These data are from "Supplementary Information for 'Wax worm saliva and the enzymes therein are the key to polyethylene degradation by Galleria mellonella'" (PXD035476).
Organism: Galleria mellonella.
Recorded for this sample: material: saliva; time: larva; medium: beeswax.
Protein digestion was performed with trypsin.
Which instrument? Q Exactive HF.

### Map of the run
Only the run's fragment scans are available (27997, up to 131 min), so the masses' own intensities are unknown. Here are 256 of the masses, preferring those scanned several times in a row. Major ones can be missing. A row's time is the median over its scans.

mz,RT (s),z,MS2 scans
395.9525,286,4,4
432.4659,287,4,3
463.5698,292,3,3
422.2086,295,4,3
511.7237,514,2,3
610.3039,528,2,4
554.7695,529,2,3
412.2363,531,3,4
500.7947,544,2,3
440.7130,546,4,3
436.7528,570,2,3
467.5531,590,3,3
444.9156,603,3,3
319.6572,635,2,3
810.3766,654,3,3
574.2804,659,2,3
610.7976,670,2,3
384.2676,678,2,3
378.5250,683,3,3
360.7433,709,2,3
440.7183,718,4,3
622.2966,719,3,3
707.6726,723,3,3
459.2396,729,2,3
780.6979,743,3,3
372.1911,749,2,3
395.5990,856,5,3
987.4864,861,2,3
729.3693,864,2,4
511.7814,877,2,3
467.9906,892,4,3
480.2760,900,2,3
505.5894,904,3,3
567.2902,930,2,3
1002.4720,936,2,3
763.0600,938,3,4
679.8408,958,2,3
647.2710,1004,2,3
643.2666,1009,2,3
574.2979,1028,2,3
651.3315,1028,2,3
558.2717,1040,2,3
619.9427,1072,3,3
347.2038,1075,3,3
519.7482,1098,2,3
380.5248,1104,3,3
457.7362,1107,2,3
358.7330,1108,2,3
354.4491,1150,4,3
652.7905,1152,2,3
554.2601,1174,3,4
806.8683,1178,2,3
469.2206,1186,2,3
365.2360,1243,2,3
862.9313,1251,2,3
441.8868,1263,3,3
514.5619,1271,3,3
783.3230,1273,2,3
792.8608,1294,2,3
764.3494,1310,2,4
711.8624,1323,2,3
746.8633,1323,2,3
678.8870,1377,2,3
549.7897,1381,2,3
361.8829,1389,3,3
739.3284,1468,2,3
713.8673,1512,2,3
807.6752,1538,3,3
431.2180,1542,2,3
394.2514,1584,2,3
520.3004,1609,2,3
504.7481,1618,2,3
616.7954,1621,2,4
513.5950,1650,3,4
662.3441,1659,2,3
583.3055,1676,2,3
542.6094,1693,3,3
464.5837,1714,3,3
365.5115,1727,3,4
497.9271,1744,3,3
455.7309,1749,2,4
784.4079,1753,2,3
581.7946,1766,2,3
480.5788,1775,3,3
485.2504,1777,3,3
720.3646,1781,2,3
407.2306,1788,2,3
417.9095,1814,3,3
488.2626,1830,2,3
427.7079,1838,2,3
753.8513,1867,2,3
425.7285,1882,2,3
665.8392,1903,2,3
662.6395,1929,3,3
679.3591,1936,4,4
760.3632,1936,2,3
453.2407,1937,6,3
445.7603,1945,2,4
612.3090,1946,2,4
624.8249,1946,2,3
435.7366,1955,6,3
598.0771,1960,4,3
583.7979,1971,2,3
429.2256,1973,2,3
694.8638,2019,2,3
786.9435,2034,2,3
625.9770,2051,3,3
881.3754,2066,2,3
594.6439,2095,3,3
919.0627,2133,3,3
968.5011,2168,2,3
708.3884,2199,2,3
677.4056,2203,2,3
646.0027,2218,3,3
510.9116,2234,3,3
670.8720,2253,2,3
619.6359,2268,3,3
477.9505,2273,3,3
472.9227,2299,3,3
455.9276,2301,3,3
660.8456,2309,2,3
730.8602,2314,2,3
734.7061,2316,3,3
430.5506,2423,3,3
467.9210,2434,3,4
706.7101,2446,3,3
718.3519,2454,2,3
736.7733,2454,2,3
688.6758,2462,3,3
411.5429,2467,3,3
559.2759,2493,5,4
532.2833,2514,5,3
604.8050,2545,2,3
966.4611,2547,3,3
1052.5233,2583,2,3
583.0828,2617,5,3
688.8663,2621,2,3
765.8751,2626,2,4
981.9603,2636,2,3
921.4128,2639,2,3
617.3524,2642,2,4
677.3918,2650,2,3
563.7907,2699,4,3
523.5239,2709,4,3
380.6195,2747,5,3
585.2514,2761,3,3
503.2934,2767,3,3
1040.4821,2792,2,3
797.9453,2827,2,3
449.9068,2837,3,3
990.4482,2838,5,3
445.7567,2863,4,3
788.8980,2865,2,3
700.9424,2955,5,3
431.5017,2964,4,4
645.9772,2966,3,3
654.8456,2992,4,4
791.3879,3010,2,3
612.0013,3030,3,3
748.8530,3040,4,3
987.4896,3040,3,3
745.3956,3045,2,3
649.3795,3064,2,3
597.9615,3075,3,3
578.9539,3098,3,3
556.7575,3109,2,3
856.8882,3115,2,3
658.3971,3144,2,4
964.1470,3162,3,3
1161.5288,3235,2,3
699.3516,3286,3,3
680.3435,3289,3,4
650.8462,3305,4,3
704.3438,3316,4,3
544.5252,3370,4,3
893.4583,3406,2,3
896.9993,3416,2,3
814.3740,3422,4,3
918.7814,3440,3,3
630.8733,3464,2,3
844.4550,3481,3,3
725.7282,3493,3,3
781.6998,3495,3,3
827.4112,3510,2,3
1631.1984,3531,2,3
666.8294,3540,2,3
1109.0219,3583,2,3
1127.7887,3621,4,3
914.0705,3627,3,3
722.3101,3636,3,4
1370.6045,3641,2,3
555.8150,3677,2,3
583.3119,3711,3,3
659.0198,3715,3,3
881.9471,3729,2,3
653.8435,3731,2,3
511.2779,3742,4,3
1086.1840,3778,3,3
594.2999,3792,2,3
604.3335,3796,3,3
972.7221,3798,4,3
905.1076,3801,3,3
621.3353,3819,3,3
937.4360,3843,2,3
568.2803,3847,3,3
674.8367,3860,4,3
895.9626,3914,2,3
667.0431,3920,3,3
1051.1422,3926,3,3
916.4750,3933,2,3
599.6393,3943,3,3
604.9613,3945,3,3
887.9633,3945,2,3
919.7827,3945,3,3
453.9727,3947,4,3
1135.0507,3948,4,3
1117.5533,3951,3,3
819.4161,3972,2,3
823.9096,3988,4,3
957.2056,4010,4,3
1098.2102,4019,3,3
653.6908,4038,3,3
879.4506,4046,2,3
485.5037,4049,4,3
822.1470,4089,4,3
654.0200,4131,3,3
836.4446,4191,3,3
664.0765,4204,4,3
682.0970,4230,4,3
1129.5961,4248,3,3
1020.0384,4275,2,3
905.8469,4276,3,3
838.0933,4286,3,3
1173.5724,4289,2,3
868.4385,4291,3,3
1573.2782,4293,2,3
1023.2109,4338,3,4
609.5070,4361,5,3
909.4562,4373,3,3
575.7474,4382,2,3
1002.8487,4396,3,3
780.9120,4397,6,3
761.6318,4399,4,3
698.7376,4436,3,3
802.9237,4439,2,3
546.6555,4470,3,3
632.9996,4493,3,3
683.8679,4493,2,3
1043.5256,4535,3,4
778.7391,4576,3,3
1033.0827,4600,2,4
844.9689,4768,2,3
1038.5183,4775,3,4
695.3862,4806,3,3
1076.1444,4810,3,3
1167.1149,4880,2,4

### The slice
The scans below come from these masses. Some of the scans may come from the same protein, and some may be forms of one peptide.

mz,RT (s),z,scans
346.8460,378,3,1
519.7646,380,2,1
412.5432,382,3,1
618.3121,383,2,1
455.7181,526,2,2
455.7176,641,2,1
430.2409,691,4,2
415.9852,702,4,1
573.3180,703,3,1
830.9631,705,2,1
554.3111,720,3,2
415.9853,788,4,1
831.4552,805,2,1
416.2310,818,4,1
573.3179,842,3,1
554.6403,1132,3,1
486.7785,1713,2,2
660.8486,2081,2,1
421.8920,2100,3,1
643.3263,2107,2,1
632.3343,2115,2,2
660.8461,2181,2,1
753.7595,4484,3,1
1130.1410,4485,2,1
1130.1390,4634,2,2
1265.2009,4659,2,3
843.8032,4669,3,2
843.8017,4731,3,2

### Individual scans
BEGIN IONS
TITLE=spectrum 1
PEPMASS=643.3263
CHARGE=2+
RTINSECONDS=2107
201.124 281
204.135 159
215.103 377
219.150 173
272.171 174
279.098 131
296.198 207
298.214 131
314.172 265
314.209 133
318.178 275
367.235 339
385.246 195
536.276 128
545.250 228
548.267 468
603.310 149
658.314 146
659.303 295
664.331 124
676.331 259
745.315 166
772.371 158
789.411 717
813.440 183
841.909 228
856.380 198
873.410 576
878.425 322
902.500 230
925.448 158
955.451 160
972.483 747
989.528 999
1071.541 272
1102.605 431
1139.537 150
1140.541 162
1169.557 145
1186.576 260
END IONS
Possible identities: {"VDVVTNIDFNK + a sodium ion in place of a proton (+21.982 Da) (site open)": "90%"}
Source protein: Apolipophorin isoform X1 (LOC113521068, A0A6J1X726)
Annotation:
972.483 y(8)
873.410 y(7)
215.103 b(2)
878.425 b(8)
1071.541 y(9)
314.172 b(3)
1186.576 y(10)
856.380 y(7)-NH3
1140.541 b(10) iso1
955.451 y(8)-NH3
1139.537 b(10)
658.314 y(5)
1169.557 y(10)-NH3
536.276 y(9)^2

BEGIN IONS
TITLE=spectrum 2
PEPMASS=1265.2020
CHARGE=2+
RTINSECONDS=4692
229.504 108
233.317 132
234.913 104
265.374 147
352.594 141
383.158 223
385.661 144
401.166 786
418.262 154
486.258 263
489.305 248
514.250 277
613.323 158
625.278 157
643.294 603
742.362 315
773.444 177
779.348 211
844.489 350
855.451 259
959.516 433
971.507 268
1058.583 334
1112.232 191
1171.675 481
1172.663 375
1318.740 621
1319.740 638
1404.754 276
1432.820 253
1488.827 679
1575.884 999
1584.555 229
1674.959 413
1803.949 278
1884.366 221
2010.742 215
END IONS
Possible identities: {"LVPSTDIEVSGLFLVDANAVATGLK": "99%"}
Source protein: Apolipophorin isoform X1 (LOC113521068, A0A6J1X726)
Annotation:
1575.884 y(16)
401.166 int(PSTD)
1488.827 y(15)
1319.740 y(13) iso1
1318.740 y(13)
643.294 int(PSTDIE)
1171.675 y(12)
959.516 y(10)
1674.959 y(17)
844.489 y(9)
1058.583 y(11)
1803.949 y(18)
514.250 int(PSTDI)
855.451 b(8)
489.305 y(5)
773.444 y(8)
613.323 b(6)
418.262 y(4)

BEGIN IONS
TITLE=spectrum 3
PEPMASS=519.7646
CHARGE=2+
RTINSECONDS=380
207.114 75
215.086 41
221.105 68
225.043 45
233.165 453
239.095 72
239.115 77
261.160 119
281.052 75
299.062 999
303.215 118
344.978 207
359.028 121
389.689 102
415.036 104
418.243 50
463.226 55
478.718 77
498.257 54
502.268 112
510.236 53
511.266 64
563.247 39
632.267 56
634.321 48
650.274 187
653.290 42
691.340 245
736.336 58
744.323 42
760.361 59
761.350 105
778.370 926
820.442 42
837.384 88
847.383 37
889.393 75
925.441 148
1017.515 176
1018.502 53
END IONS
Possible identities: {"LFSGSEDRK": "99%"}
Source protein: Apolipophorin isoform X1 (LOC113521068, A0A6J1X726)
Annotation:
778.370 y(7)
233.165 a(2)
691.340 y(6)
925.441 y(8)
261.160 b(2)
303.215 y(2)
761.350 y(7)-NH3
389.689 y(7)^2
760.361 y(7)-H2O
463.226 y(8)^2
418.243 y(3)
634.321 y(5)

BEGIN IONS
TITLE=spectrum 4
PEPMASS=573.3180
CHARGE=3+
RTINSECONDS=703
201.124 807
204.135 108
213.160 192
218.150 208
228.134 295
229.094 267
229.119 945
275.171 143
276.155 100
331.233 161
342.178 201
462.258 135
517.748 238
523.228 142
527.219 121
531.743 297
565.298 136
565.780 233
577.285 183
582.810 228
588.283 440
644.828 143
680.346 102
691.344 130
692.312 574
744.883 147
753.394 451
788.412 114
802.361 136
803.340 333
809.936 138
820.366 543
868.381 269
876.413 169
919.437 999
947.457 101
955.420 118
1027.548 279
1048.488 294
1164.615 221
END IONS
Possible identities: {"VINNLHSSTGGH(+57.02)LIAK": "30%"}
Source protein: Apolipophorin isoform X1 (LOC113521068, A0A6J1X726), if the peptide is right
Annotation:
201.124 y(2)-NH3
753.394 y(14)^2
1027.548 y(10)
582.810 y(11)^2
1164.615 y(11)
218.150 y(2)
342.178 int(INN)
213.160 b(2)
331.233 y(3)
744.883 y(14)-NH3^2
809.936 y(15)^2

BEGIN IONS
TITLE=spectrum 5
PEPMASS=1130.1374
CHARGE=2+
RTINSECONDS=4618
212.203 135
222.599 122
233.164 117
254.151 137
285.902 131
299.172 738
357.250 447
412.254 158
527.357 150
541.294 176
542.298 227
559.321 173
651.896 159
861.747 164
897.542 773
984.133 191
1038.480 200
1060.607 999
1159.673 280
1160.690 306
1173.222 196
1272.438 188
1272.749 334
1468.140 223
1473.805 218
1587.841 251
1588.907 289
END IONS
Possible identities: {"ANLLFLDAELVYPTATGLPLK": "99%"}
Source protein: Apolipophorin isoform X1 (LOC113521068, A0A6J1X726)
Annotation:
1060.607 y(10)
897.542 y(9)
299.172 b(3)
357.250 y(3)
1272.749 y(12)
1159.673 y(11)
542.298 b(5)-NH3
559.321 b(5)
412.254 b(4)
527.357 y(5)

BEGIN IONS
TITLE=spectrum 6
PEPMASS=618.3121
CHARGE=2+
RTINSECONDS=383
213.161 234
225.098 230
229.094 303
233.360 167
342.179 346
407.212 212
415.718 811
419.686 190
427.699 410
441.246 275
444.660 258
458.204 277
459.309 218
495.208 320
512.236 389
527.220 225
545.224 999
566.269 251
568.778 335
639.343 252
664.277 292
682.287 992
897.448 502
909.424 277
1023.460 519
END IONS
Possible identities: {"VINNLHSSTGGH": "99%"}
Source protein: Apolipophorin isoform X1 (LOC113521068, A0A6J1X726)
Annotation:
545.224 y(6)
682.287 y(7)
1023.460 y(10)
512.236 y(10)^2
342.179 int(INN)
568.778 y(11)^2
229.094 int(NN)
664.277 y(7)-H2O
458.204 y(5)
909.424 y(9)
441.246 b(4)
213.161 b(2)
225.098 int(HS)
527.220 y(6)-H2O

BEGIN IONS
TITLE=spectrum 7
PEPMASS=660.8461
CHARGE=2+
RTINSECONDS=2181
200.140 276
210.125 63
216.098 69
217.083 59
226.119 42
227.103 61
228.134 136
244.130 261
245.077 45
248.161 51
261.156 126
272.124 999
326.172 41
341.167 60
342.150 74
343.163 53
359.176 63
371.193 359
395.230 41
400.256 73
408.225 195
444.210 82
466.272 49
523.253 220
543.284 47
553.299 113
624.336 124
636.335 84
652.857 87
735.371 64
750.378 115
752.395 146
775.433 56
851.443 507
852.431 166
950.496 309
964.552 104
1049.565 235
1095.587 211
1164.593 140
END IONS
Possible identities: {"(+57.02)-VDVVTNIDFNK": "90%"}
Source protein: Apolipophorin isoform X1 (LOC113521068, A0A6J1X726)
Annotation:
272.124 b(2)
371.193 b(3)
950.496 y(8)
200.140 int(NI-CO)
244.130 a(2)
1049.565 y(9)
523.253 y(4)
408.225 y(3)
1164.593 y(10)
228.134 int(NI)
261.156 y(2)
750.378 y(6)
553.299 b(5)-H2O
636.335 y(5)
444.210 int(TNID)
216.098 int(TN)
343.163 int(NID)

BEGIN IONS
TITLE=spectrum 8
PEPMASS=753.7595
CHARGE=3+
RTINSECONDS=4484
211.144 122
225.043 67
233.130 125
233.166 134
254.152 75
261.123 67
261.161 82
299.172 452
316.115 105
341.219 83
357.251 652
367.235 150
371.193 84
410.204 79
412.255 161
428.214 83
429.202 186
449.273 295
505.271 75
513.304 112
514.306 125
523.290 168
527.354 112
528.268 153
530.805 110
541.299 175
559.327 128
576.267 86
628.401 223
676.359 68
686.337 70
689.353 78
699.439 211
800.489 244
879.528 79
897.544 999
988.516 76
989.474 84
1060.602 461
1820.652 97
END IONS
The same neutral mass as scan 5, at another charge, but 2 min earlier. The peaks in common include scan 5's b(3), b(4), b(5), y(3), y(5), y(9) and y(10).
Possible identities: {"ANLLFLDAELVYPTATGLPLK": "99%"}
Source protein: Apolipophorin isoform X1 (LOC113521068, A0A6J1X726)
Annotation:
897.544 y(9)
357.251 y(3)
1060.602 y(10)
299.172 b(3)
449.273 y(9)^2
800.489 y(8)
628.401 y(6)
699.439 y(7)
541.299 int(PTATGL)
412.255 b(4)
233.166 int(LF-CO)
559.327 b(5)
233.130 int(YP-CO)
211.144 int(LP)
527.354 y(5)
530.805 y(10)^2
316.115 int(DAE)
371.193 int(PTAT)
428.214 int(PTATG)
341.219 y(7)-H2O^2
261.161 int(LF)
879.528 y(9)-H2O
261.123 int(YP)

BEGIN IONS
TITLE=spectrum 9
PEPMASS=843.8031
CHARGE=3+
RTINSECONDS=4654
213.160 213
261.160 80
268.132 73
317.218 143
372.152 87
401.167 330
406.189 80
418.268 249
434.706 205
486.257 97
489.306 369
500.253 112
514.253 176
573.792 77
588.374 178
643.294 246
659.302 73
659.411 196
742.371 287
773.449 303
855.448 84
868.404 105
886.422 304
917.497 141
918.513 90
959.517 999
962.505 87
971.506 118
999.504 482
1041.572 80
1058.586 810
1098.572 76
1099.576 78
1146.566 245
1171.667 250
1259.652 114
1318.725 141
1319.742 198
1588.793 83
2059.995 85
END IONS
The same neutral mass as scan 2, at another charge. Recurring here: that scan's b(8), y(4), y(5), y(8), y(10), y(11) and y(12).
Possible identities: {"LVPSTDIEVSGLFLVDANAVATGLK": "99%"}
Source protein: Apolipophorin isoform X1 (LOC113521068, A0A6J1X726)
Annotation:
959.517 y(10)
1058.586 y(11)
489.306 y(5)
401.167 int(PSTD)
773.449 y(8)
1171.667 y(12)
418.268 y(4)
643.294 int(PSTDIE)
213.160 b(2)
659.411 y(7)
588.374 y(6)
514.253 int(PSTDI)
317.218 y(3)
372.152 int(DANA)
855.448 b(8)
261.160 int(LF)
1099.576 b(11) iso1
1098.572 b(11)

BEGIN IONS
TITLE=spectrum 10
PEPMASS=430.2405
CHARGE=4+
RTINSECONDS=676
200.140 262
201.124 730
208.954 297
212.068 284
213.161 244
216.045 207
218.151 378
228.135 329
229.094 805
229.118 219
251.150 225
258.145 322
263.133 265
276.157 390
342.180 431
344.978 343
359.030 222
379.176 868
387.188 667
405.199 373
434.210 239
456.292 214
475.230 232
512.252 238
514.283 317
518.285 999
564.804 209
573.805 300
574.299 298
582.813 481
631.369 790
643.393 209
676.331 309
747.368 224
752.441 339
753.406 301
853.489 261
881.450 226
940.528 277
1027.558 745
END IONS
Possible identities: {"VINNLHSSTGGH(+57.02)LIAK": "35%"}
Source protein: Apolipophorin isoform X1 (LOC113521068, A0A6J1X726), if the peptide is right
Annotation:
1027.558 y(10)
201.124 y(2)-NH3
582.813 y(11)^2
342.180 int(INN)
218.151 y(2)
752.441 y(7)
514.283 y(10)^2
753.406 y(14)^2
573.805 y(11)-H2O^2
574.299 y(11)-NH3^2
940.528 y(9)
200.140 y(2)-H2O
853.489 y(8)
213.161 b(2)

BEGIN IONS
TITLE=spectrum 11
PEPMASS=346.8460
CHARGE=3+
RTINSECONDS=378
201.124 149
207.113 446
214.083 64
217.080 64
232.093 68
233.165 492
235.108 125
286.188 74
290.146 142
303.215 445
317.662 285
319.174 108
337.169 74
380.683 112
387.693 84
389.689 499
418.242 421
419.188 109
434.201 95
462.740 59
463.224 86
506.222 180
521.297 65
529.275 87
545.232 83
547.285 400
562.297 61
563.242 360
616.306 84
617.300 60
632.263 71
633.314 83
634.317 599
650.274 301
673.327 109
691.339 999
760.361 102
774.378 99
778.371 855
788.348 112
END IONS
Same neutral mass as scan 3, in a different charge state and at about the same time. Recurring here: scan 3's y(2), y(3), y(5), y(6), y(7), y(7)^2 and y(8)^2.
Possible identities: {"LFSGSEDRK": "99%"}
Source protein: Apolipophorin isoform X1 (LOC113521068, A0A6J1X726)
Annotation:
691.339 y(6)
778.371 y(7)
634.317 y(5)
389.689 y(7)^2
233.165 a(2)
207.113 int(FS-CO)
303.215 y(2)
418.242 y(3)
547.285 y(4)
317.662 y(5)^2
235.108 int(FS)
380.683 y(7)-H2O^2
673.327 y(6)-H2O
760.361 y(7)-H2O
529.275 y(4)-H2O
463.224 y(8)^2
616.306 y(5)-H2O
286.188 y(2)-NH3
337.169 y(6)-H2O^2
232.093 int(SGS)
214.083 int(SGS-H2O)

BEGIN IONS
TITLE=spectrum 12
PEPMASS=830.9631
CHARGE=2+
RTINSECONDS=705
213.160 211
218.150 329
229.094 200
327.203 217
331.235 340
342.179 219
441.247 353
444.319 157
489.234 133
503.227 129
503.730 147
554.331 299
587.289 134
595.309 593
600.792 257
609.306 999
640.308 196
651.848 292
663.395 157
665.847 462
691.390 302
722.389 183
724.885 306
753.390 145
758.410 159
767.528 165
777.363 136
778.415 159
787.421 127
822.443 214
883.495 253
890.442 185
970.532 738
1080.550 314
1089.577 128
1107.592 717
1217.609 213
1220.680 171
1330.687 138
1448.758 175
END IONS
Against scan 6, this peptide measures about 425.30 Da heavier. Shared peaks include that scan's b(2) and b(4). Moved by the same mass, divided by the ion's charge: scan 6's y(5) to 883.495 (y(9) here), y(6) to 970.532 (y(10) here), y(7) to 1107.592 (y(11) here), y(10) to 1448.758 (y(14) here), y(10)^2 to 724.885 (y(14)^2 here).
Possible identities: {"VINNLHSSTGGHLIAK": "99%"}
Source protein: Apolipophorin isoform X1 (LOC113521068, A0A6J1X726)
Annotation:
609.306 b(12)^2
970.532 y(10)
1107.592 y(11)
665.847 b(13)^2
441.247 b(4)
331.235 y(3)
218.150 y(2)
1080.550 b(11)
724.885 y(14)^2
691.390 b(6)
554.331 b(5)
600.792 b(12)-NH3^2
883.495 y(9)
342.179 int(INN)
327.203 b(3)
822.443 precursor-NH3^2
1217.609 b(12)
213.160 b(2)
229.094 int(NN)
722.389 b(14)^2
1448.758 y(14)
1220.680 y(12)
778.415 b(7)
444.319 y(4)
663.395 a(6)
1330.687 b(13)
1089.577 y(11)-H2O

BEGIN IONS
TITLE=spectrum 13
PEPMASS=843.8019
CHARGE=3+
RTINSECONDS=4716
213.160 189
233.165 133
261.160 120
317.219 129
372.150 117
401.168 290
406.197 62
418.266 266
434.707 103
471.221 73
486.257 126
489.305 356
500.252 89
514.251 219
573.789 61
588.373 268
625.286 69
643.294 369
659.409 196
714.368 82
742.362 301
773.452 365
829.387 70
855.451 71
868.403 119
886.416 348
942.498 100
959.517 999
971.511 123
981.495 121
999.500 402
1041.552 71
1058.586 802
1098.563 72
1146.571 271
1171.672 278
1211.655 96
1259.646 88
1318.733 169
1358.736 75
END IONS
The same precursor as scan 9. The peaks in common include scan 9's y(4), y(5), y(6), y(7), y(8), y(10), y(11) and y(12).
Possible identities: {"LVPSTDIEVSGLFLVDANAVATGLK": "98%"}
Source protein: Apolipophorin isoform X1 (LOC113521068, A0A6J1X726)
Annotation:
959.517 y(10)
1058.586 y(11)
643.294 int(PSTDIE)
773.452 y(8)
489.305 y(5)
401.168 int(PSTD)
1171.672 y(12)
588.373 y(6)
418.266 y(4)
514.251 int(PSTDI)
659.409 y(7)
213.160 b(2)
1318.733 y(13)
233.165 int(LF-CO)
317.219 y(3)
261.160 int(LF)
372.150 int(DANA)
942.498 y(10)-NH3
1211.655 b(12)
1358.736 b(13)
1098.563 b(11)
1041.552 b(10)
855.451 b(8)

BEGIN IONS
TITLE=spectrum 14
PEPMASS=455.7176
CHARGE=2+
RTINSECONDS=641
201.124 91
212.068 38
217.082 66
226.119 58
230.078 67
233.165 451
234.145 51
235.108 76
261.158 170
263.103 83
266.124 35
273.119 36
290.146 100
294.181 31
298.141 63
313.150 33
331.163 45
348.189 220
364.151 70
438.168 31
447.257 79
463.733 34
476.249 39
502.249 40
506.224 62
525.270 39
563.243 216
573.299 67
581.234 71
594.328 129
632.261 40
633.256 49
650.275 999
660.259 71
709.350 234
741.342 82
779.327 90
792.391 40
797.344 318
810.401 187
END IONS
Against scan 3, the neutral mass is about 128.09 Da lighter. Shared peaks include that scan's b(2). Shifted by that mass: scan 3's y(3) to 290.146 (y(2) here), y(5) to 506.224 (y(4) here), y(6) to 563.243 (y(5) here), y(7) to 650.275 (y(6) here), y(8) to 797.344 (y(7) here).
Possible identities: {"LFSGSEDR": "99%"}
Source protein: Apolipophorin isoform X1 (LOC113521068, A0A6J1X726)
Annotation:
650.275 y(6)
233.165 a(2)
797.344 y(7)
348.189 b(3)
563.243 y(5)
261.158 b(2)
290.146 y(2)
779.327 y(7)-H2O
235.108 int(FS)
217.082 int(SE)
506.224 y(4)
632.261 y(6)-H2O
273.119 y(2)-NH3

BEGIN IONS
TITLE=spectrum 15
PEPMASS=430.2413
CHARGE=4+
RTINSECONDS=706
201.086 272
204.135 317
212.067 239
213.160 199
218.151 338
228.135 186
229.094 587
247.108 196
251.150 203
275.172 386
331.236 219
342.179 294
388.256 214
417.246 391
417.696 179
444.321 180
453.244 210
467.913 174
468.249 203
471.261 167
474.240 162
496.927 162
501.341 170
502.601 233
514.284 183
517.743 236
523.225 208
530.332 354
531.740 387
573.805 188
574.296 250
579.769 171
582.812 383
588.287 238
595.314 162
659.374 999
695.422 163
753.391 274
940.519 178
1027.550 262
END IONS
Compared with scan 12, this peptide measures about 57.02 Da heavier. Shared peaks include that scan's b(2). Moved by the same mass: scan 12's y(2) to 275.172, y(3) to 388.256, y(4) to 501.341, y(9) to 940.519, y(10) to 1027.550.
Possible identities: {"VINNLHSSTGGHLIAK(+57.02)": "60%", "VINNLHSSTGGH(+57.02)LIAK": "10%"}
Source protein: Apolipophorin isoform X1 (LOC113521068, A0A6J1X726), if the peptide is right
Annotation for the first candidate:
275.172 y(2)
582.812 y(11)^2
204.135 y(1)
342.179 int(INN)
753.391 y(14)^2
1027.550 y(10)
574.296 y(11)-NH3^2
502.601 y(14)^3
388.256 y(3)
213.160 b(2)
573.805 y(11)-H2O^2
514.284 y(10)^2
940.519 y(9)
501.341 y(4)
695.422 y(6)

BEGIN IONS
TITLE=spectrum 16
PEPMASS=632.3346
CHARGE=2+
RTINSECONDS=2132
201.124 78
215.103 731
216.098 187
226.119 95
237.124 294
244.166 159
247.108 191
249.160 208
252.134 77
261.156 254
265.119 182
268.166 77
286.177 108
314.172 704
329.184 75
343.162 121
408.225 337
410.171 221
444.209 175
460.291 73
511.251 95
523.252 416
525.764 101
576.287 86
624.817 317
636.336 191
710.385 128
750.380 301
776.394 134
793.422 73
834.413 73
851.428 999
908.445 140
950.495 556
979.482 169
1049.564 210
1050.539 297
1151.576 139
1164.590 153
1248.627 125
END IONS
Compared with scan 7, the neutral mass is about 57.02 Da lighter. Recurring here: that scan's y(2), y(3), y(4), y(5), y(6), y(8), y(9) and y(10). Shifted by that mass: that scan's b(2) to 215.103, b(3) to 314.172.
Possible identities: {"VDVVTNIDFNK": "99%"}
Source protein: Apolipophorin isoform X1 (LOC113521068, A0A6J1X726)
Annotation:
851.428 y(7)
215.103 b(2)
314.172 b(3)
950.495 y(8)
523.252 y(4)
408.225 y(3)
750.380 y(6)
261.156 y(2)
1049.564 y(9)
636.336 y(5)
216.098 int(TN)
444.209 int(TNID)
1164.590 y(10)
343.162 int(NID)
286.177 a(3)
201.124 int(VT)
329.184 int(TNI)

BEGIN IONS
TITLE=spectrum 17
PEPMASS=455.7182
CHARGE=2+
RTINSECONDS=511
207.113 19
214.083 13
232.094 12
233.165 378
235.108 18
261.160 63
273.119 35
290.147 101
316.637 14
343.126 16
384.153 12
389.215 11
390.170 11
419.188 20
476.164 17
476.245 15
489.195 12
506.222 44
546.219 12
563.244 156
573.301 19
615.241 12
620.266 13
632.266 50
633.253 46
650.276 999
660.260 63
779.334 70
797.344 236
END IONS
The same precursor as scan 14, but 2 min earlier. The peaks in common include that scan's b(2), y(2), y(4), y(5), y(6) and y(7).
Possible identities: {"LFSGSEDR": "99%"}
Source protein: Apolipophorin isoform X1 (LOC113521068, A0A6J1X726)
Annotation:
650.276 y(6)
233.165 a(2)
797.344 y(7)
563.244 y(5)
290.147 y(2)
779.334 y(7)-H2O
261.160 b(2)
632.266 y(6)-H2O
633.253 y(6)-NH3
506.222 y(4)
273.119 y(2)-NH3
419.188 y(3)
207.113 int(FS-CO)
235.108 int(FS)
316.637 y(6)-H2O^2
214.083 int(SGS-H2O)
489.195 y(4)-NH3
232.094 int(SGS)
546.219 y(5)-NH3
390.170 y(7)-H2O^2

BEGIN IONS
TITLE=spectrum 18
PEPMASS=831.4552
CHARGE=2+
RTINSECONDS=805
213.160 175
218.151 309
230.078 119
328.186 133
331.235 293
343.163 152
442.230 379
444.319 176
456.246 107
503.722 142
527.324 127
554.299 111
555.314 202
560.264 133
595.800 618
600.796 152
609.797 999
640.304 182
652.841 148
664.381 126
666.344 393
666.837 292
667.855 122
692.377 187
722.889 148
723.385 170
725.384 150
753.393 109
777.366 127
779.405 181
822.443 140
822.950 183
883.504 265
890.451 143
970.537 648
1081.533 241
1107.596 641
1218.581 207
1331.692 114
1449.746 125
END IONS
Compared with scan 12, the neutral mass is about 0.98 Da heavier. The peaks in common include scan 12's b(2), y(2), y(3), y(4), y(9), y(10) and y(11). Moved by the same mass: that scan's b(3) to 328.186, b(4) to 442.230, b(5) to 555.314, b(6) to 692.377, b(7) to 779.405.
Possible identities: {"VIN(+0.98)NLHSSTGGHLIAK": "95%"}
Source protein: Apolipophorin isoform X1 (LOC113521068, A0A6J1X726)
Annotation:
609.797 b(12)^2
970.537 y(10)
1107.596 y(11)
666.344 b(13)^2
442.230 b(4)
218.151 y(2)
331.235 y(3)
883.504 y(9)
1081.533 b(11)
1218.581 b(12)
555.314 b(5)
692.377 b(6)
822.950 precursor-NH3^2
779.405 b(7)
444.319 y(4)
213.160 b(2)
723.385 b(14)^2 iso1
600.796 b(12)-H2O^2
343.163 int(IN(+0.98)N)
725.384 y(14)^2
722.889 b(14)^2
822.443 precursor-H2O^2
328.186 b(3)
527.324 a(5)
664.381 a(6)
1449.746 y(14)
667.855 y(13)^2
230.078 int(N(+0.98)N)
1331.692 b(13)
554.299 y(11)^2
456.246 int(IN(+0.98)NL)

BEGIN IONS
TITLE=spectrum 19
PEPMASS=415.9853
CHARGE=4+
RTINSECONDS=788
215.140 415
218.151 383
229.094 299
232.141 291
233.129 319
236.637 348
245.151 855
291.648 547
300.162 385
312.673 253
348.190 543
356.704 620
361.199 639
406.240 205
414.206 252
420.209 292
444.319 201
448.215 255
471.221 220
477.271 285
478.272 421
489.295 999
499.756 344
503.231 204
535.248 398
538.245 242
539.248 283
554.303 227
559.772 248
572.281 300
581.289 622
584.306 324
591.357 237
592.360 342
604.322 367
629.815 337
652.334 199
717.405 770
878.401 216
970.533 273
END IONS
Same neutral mass as scan 12, at another charge. Recurring here: scan 12's y(2), y(4) and y(10).
Possible identities: {"VINNLHSSTGGHLIAK": "90%"}
Source protein: Apolipophorin isoform X1 (LOC113521068, A0A6J1X726)
Annotation:
218.151 y(2)
970.533 y(10)
554.303 y(11)^2
444.319 y(4)

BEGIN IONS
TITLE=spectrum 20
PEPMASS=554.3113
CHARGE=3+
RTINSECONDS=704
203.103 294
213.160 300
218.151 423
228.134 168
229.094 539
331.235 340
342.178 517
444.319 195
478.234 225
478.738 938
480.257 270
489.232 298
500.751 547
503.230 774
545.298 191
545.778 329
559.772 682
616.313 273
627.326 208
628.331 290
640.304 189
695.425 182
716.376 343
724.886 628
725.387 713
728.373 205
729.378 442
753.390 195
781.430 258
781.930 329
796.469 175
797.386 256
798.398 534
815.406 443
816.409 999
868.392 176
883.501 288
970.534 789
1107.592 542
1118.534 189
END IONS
The same neutral mass as scan 19, in a different charge state. The peaks in common include that scan's y(2), y(4) and y(10).
Possible identities: {"VINNLHSSTGGHLIAK": "99%"}
Source protein: Apolipophorin isoform X1 (LOC113521068, A0A6J1X726)
Annotation:
970.534 y(10)
725.387 y(14)^2 iso1
724.886 y(14)^2
1107.592 y(11)
342.178 int(INN)
218.151 y(2)
716.376 y(14)-NH3^2
331.235 y(3)
781.930 y(15)^2 iso1
213.160 b(2)
883.501 y(9)
781.430 y(15)^2
444.319 y(4)
545.298 y(11)-H2O^2
695.425 y(7)
796.469 y(8)

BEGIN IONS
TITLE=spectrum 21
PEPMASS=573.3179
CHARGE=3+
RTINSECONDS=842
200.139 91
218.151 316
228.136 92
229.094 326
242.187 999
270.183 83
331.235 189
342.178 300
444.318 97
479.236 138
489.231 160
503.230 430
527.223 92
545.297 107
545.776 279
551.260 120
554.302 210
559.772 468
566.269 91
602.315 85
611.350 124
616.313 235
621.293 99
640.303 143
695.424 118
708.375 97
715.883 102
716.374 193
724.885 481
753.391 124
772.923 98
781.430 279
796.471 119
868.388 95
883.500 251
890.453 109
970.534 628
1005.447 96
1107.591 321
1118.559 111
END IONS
Relative to scan 19, the neutral mass is about 57.02 Da heavier. Recurring here: scan 19's y(2), y(4), y(10) and y(11)^2.
Possible identities: {"(+57.02)-VINNLHSSTGGHLIAK": "85%"}
Source protein: Apolipophorin isoform X1 (LOC113521068, A0A6J1X726)
Annotation:
242.187 a(2)
970.534 y(10)
724.885 y(14)^2
229.094 int(NN)
1107.591 y(11)
218.151 y(2)
342.178 int(INN)
781.430 y(15)^2
883.500 y(9)
554.302 y(11)^2
716.374 y(14)-NH3^2
331.235 y(3)
479.236 int(NNLH)
611.350 b(5)
796.471 y(8)
695.424 y(7)
545.297 y(11)-H2O^2
715.883 y(14)-H2O^2
772.923 y(15)-NH3^2
444.318 y(4)
228.136 int(IN)
200.139 y(2)-H2O
270.183 b(2)

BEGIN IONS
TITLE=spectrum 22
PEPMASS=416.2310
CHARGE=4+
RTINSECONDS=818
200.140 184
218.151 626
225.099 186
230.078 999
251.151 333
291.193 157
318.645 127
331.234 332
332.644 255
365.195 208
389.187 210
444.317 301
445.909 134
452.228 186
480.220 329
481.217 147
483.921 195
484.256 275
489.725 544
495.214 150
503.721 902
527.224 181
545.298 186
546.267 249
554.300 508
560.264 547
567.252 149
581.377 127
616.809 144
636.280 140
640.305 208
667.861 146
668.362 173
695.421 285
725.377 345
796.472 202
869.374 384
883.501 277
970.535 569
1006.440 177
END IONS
Same neutral mass as scan 18, in a different charge state and at about the same time. Shared peaks include scan 18's y(2), y(3), y(4), y(9), y(10), y(11)^2, y(13)^2 and y(14)^2.
Possible identities: {"VIN(+0.98)NLHSSTGGHLIAK": "65%", "VINN(+0.98)LHSSTGGHLIAK": "35%"}
Source protein: Apolipophorin isoform X1 (LOC113521068, A0A6J1X726)
Annotation for the first candidate:
218.151 y(2)
970.535 y(10)
554.300 y(11)^2
725.377 y(14)^2
331.234 y(3)
480.220 int(N(+0.98)NLH)
444.317 y(4)
695.421 y(7)
883.501 y(9)
484.256 y(14)^3 iso1
365.195 int(NLH)
796.472 y(8)
483.921 y(14)^3
452.228 int(NLHS)
545.298 y(11)-H2O^2
200.140 y(2)-H2O
668.362 y(13)^2 iso1
291.193 y(5)^2
667.861 y(13)^2
581.377 y(5)

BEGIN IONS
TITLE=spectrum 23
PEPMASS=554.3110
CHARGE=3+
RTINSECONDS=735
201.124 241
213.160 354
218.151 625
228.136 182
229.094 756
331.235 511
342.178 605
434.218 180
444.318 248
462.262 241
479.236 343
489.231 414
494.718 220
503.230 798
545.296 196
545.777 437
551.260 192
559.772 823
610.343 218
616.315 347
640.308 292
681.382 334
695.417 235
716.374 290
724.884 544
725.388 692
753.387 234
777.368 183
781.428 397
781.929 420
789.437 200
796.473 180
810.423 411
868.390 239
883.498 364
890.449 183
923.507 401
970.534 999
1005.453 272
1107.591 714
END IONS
Same neutral mass as scan 12, at another charge. Recurring here: scan 12's b(2), y(2), y(3), y(4), y(9), y(10), y(11) and y(14)^2.
Possible identities: {"VINNLHSSTGGHLIAK": "99%"}
Source protein: Apolipophorin isoform X1 (LOC113521068, A0A6J1X726)
Annotation:
970.534 y(10)
229.094 int(NN)
1107.591 y(11)
725.388 y(14)^2 iso1
218.151 y(2)
342.178 int(INN)
724.884 y(14)^2
331.235 y(3)
781.929 y(15)^2 iso1
781.428 y(15)^2
883.498 y(9)
213.160 b(2)
479.236 int(NNLH)
716.374 y(14)-NH3^2
444.318 y(4)
201.124 y(2)-NH3
695.417 y(7)
545.296 y(11)-H2O^2
228.136 int(IN)
796.473 y(8)

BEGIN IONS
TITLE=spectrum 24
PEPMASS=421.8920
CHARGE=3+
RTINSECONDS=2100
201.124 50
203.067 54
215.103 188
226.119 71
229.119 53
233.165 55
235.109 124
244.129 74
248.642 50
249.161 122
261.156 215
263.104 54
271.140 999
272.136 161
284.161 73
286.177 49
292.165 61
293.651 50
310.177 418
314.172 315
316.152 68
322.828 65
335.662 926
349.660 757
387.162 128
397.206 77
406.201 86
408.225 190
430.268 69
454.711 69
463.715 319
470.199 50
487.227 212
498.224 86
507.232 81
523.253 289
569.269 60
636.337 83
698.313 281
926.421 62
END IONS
Same neutral mass as scan 16, at another charge. The peaks in common include scan 16's b(2), b(3), y(2), y(3), y(4) and y(5).
Possible identities: {"VDVVTNIDFNK": "99%"}
Source protein: Apolipophorin isoform X1 (LOC113521068, A0A6J1X726)
Annotation:
314.172 b(3)
523.253 y(4)
261.156 y(2)
408.225 y(3)
215.103 b(2)
636.337 y(5)
244.129 y(2)-NH3
286.177 a(3)

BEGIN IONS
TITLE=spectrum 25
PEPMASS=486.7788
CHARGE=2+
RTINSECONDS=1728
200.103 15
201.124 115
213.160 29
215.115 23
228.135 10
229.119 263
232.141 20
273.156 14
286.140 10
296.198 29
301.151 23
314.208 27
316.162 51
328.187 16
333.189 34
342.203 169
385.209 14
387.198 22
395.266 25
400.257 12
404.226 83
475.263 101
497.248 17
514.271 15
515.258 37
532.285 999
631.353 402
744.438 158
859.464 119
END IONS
Possible identities: {"LDLVGAATGR": "99%"}
Source protein: Apolipophorin isoform X1 (LOC113521068, A0A6J1X726)
Annotation:
532.285 y(6)
631.353 y(7)
229.119 b(2)
342.203 b(3)
744.438 y(8)
859.464 y(9)
201.124 a(2)
475.263 y(5)
404.226 y(4)
316.162 y(3)-NH3
515.258 y(6)-NH3
333.189 y(3)
213.160 int(LV)
314.208 a(3)
215.115 y(2)-NH3
301.151 int(GAAT)
387.198 y(4)-NH3
232.141 y(2)
328.187 int(DLV)
514.271 y(6)-H2O
200.103 int(GAA)
385.209 int(DLVG)
228.135 int(VGA)

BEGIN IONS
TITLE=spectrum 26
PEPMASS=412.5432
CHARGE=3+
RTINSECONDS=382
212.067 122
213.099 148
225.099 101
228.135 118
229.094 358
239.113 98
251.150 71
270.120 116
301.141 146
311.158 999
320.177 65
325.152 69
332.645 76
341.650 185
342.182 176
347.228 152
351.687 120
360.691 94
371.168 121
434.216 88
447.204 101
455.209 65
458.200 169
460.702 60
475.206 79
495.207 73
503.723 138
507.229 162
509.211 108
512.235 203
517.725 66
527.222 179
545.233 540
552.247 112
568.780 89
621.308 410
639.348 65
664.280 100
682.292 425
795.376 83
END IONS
Same neutral mass as scan 6, in a different charge state and at about the same time. The peaks in common include scan 6's y(5), y(6), y(7), y(10)^2 and y(11)^2.
Possible identities: {"VINNLHSSTGGH": "99%"}
Source protein: Apolipophorin isoform X1 (LOC113521068, A0A6J1X726)
Annotation:
545.233 y(6)
682.292 y(7)
512.235 y(10)^2
341.650 y(7)^2
527.222 y(6)-H2O
458.200 y(5)
213.099 y(2)
503.723 y(10)-NH3^2
371.168 y(4)
270.120 y(3)
664.280 y(7)-H2O
568.780 y(11)^2
795.376 y(8)
332.645 y(7)-H2O^2
455.209 y(9)^2

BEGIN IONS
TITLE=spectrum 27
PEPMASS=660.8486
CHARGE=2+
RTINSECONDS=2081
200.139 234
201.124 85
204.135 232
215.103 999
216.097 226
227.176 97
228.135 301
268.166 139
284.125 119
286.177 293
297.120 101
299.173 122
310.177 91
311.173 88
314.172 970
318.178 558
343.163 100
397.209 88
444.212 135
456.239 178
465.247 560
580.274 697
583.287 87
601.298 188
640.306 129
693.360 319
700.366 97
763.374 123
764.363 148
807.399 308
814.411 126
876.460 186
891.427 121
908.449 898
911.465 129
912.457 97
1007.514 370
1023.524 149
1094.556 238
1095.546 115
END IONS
Possible identities: no reliable match

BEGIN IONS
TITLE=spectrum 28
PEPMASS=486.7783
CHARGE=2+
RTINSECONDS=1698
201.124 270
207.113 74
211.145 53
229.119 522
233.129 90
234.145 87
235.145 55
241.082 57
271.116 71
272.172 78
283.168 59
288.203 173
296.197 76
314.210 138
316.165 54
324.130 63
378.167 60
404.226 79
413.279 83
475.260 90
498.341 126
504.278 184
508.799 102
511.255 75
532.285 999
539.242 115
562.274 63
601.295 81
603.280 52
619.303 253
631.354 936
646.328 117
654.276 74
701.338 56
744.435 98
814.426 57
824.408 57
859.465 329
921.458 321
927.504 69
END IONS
Same precursor as scan 25. Recurring here: that scan's b(2), y(4), y(5), y(6), y(7), y(8) and y(9).
Possible identities: {"LDLVGAATGR": "99%"}
Source protein: Apolipophorin isoform X1 (LOC113521068, A0A6J1X726)
Annotation:
532.285 y(6)
631.354 y(7)
229.119 b(2)
859.465 y(9)
201.124 a(2)
314.210 a(3)
744.435 y(8)
475.260 y(5)
404.226 y(4)
316.165 y(3)-NH3

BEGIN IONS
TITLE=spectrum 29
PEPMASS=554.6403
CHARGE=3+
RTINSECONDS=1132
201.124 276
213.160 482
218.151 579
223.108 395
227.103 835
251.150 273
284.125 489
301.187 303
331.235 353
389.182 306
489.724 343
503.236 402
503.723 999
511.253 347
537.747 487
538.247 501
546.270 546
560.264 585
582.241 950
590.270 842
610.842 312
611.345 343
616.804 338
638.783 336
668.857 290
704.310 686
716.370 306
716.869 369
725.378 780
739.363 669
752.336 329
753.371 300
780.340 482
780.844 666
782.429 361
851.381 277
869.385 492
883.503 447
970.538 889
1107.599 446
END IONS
Possible identities: {"VINN(+0.98)LHSSTGGHLIAK": "45%", "VIN(+0.98)NLHSSTGGHLIAK": "40%"}
Source protein: Apolipophorin isoform X1 (LOC113521068, A0A6J1X726)
Annotation for the first candidate:
970.538 y(10)
725.378 y(14)^2
218.151 y(2)
213.160 b(2)
883.503 y(9)
1107.599 y(11)
716.869 y(14)-NH3^2
331.235 y(3)
611.345 y(12)^2 iso1
610.842 y(12)^2
716.370 y(14)-H2O^2
201.124 y(2)-NH3

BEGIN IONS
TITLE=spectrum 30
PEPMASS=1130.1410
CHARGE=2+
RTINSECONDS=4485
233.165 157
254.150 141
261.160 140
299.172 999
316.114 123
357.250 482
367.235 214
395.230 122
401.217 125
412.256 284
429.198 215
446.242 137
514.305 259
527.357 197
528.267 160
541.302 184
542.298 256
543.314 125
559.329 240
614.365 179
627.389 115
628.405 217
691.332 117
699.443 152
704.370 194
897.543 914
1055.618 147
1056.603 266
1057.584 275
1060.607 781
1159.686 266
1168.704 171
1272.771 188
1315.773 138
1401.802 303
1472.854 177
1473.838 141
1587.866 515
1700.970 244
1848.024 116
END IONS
Same precursor as scan 5, but 2 min earlier. The peaks in common include that scan's b(4), b(5), y(3), y(5), y(9), y(10), y(11) and y(12).
Possible identities: {"ANLLFLDAELVYPTATGLPLK": "98%"}
Source protein: Apolipophorin isoform X1 (LOC113521068, A0A6J1X726)
Annotation:
299.172 b(3)
897.543 y(9)
1060.607 y(10)
1587.866 y(15)
357.250 y(3)
1401.802 y(13)
412.256 b(4)
1159.686 y(11)
542.298 b(5)-NH3
1700.970 y(16)
559.329 b(5)
628.405 y(6)
429.198 int(LDAE)
527.357 y(5)
1272.771 y(12)
541.302 int(PTATGL)
1472.854 y(14)
233.165 int(LF-CO)
699.443 y(7)
261.160 int(LF)
316.114 int(DAE)
395.230 b(4)-NH3
1848.024 y(17)

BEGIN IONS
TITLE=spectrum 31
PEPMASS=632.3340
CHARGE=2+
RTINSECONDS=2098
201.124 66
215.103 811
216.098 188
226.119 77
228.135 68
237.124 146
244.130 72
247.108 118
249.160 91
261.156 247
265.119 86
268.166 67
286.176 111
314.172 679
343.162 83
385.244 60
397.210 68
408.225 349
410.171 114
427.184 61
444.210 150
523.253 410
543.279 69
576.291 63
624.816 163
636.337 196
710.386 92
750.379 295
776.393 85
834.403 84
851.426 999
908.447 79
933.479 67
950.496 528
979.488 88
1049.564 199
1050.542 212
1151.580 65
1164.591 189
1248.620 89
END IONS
The same neutral mass as scan 24, at another charge and at about the same time. Recurring here: scan 24's b(2), b(3), y(2), y(3), y(4) and y(5).
Possible identities: {"VDVVTNIDFNK": "99%"}
Source protein: Apolipophorin isoform X1 (LOC113521068, A0A6J1X726)
Annotation:
851.426 y(7)
215.103 b(2)
314.172 b(3)
950.496 y(8)
523.253 y(4)
408.225 y(3)
750.379 y(6)
261.156 y(2)
1049.564 y(9)
636.337 y(5)
1164.591 y(10)
216.098 int(TN)
444.210 int(TNID)
286.176 a(3)
834.403 y(7)-NH3
343.162 int(NID)
244.130 y(2)-NH3
228.135 int(NI)
201.124 int(VT)

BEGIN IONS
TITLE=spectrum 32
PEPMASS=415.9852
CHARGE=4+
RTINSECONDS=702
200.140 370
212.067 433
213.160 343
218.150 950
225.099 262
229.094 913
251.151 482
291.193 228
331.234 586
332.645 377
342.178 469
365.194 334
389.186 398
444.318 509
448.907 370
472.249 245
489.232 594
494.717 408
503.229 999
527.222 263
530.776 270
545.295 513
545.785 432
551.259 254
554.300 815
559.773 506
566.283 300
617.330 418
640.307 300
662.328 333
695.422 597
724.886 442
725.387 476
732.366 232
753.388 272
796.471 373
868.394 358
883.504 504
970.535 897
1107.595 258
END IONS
Same neutral mass as scan 12, in a different charge state and at about the same time. Shared peaks include scan 12's b(2), y(2), y(3), y(4), y(9), y(10), y(11) and y(14)^2.
Possible identities: {"VINNLHSSTGGHLIAK": "99%"}
Source protein: Apolipophorin isoform X1 (LOC113521068, A0A6J1X726)
Annotation:
218.150 y(2)
229.094 int(NN)
970.535 y(10)
554.300 y(11)^2
695.422 y(7)
331.234 y(3)
545.295 y(11)-H2O^2
444.318 y(4)
883.504 y(9)
251.151 int(LH)
725.387 y(14)^2 iso1
342.178 int(INN)
724.886 y(14)^2
545.785 y(11)-NH3^2
796.471 y(8)
200.140 y(2)-H2O
213.160 b(2)
365.194 int(NLH)
225.099 int(HS)
1107.595 y(11)
291.193 y(5)^2

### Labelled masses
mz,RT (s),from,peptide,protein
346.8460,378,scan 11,LFSGSEDRK,Apolipophorin isoform X1 (A0A6J1X726)
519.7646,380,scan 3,LFSGSEDRK,Apolipophorin isoform X1 (A0A6J1X726)
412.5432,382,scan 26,VINNLHSSTGGH,Apolipophorin isoform X1 (A0A6J1X726)
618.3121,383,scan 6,VINNLHSSTGGH,Apolipophorin isoform X1 (A0A6J1X726)
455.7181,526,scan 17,LFSGSEDR,Apolipophorin isoform X1 (A0A6J1X726)
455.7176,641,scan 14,LFSGSEDR,Apolipophorin isoform X1 (A0A6J1X726)
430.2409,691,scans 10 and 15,VINNLHSSTGGHLIAK(+57.02) (uncertain),"Apolipophorin isoform X1 (A0A6J1X726), if the peptide is right"
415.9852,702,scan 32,VINNLHSSTGGHLIAK,Apolipophorin isoform X1 (A0A6J1X726)
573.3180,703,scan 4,VINNLHSSTGGH(+57.02)LIAK (only a guess),"Apolipophorin isoform X1 (A0A6J1X726), if the peptide is right"
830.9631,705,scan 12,VINNLHSSTGGHLIAK,Apolipophorin isoform X1 (A0A6J1X726)
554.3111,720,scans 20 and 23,VINNLHSSTGGHLIAK,Apolipophorin isoform X1 (A0A6J1X726)
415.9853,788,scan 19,VINNLHSSTGGHLIAK,Apolipophorin isoform X1 (A0A6J1X726)
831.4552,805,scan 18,VIN(+0.98)NLHSSTGGHLIAK,Apolipophorin isoform X1 (A0A6J1X726)
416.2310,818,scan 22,VIN(+0.98)NLHSSTGGHLIAK (site uncertain),Apolipophorin isoform X1 (A0A6J1X726)
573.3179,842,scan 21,(+57.02)-VINNLHSSTGGHLIAK,Apolipophorin isoform X1 (A0A6J1X726)
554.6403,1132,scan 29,VINN(+0.98)LHSSTGGHLIAK (site uncertain),Apolipophorin isoform X1 (A0A6J1X726)
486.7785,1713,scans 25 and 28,LDLVGAATGR,Apolipophorin isoform X1 (A0A6J1X726)
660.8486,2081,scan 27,unlabelled,-
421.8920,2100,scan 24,VDVVTNIDFNK,Apolipophorin isoform X1 (A0A6J1X726)
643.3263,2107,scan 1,"VDVVTNIDFNK, carrying a sodium ion in place of a proton (+21.982 Da) at an undetermined site",Apolipophorin isoform X1 (A0A6J1X726)
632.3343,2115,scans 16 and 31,VDVVTNIDFNK,Apolipophorin isoform X1 (A0A6J1X726)
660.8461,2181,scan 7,(+57.02)-VDVVTNIDFNK,Apolipophorin isoform X1 (A0A6J1X726)
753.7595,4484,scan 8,ANLLFLDAELVYPTATGLPLK,Apolipophorin isoform X1 (A0A6J1X726)
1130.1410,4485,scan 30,ANLLFLDAELVYPTATGLPLK,Apolipophorin isoform X1 (A0A6J1X726)
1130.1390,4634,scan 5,ANLLFLDAELVYPTATGLPLK,Apolipophorin isoform X1 (A0A6J1X726)
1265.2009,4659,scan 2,LVPSTDIEVSGLFLVDANAVATGLK,Apolipophorin isoform X1 (A0A6J1X726)
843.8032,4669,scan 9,LVPSTDIEVSGLFLVDANAVATGLK,Apolipophorin isoform X1 (A0A6J1X726)
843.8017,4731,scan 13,LVPSTDIEVSGLFLVDANAVATGLK,Apolipophorin isoform X1 (A0A6J1X726)

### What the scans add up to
- Scans 1, 2, 3, 5, 6, 7, 8, 9, 11, 12, 13, 14, 16, 17, 18, 19, 20, 21, 22, 23, 24, 25, 26, 28, 29, 30, 31 and 32: 8 peptides of Apolipophorin isoform X1 (LOC113521068, A0A6J1X726). These scans cover residues 790-840 and 845-885 of its 3305 residues. Scans 4, 10 and 15 may belong here too.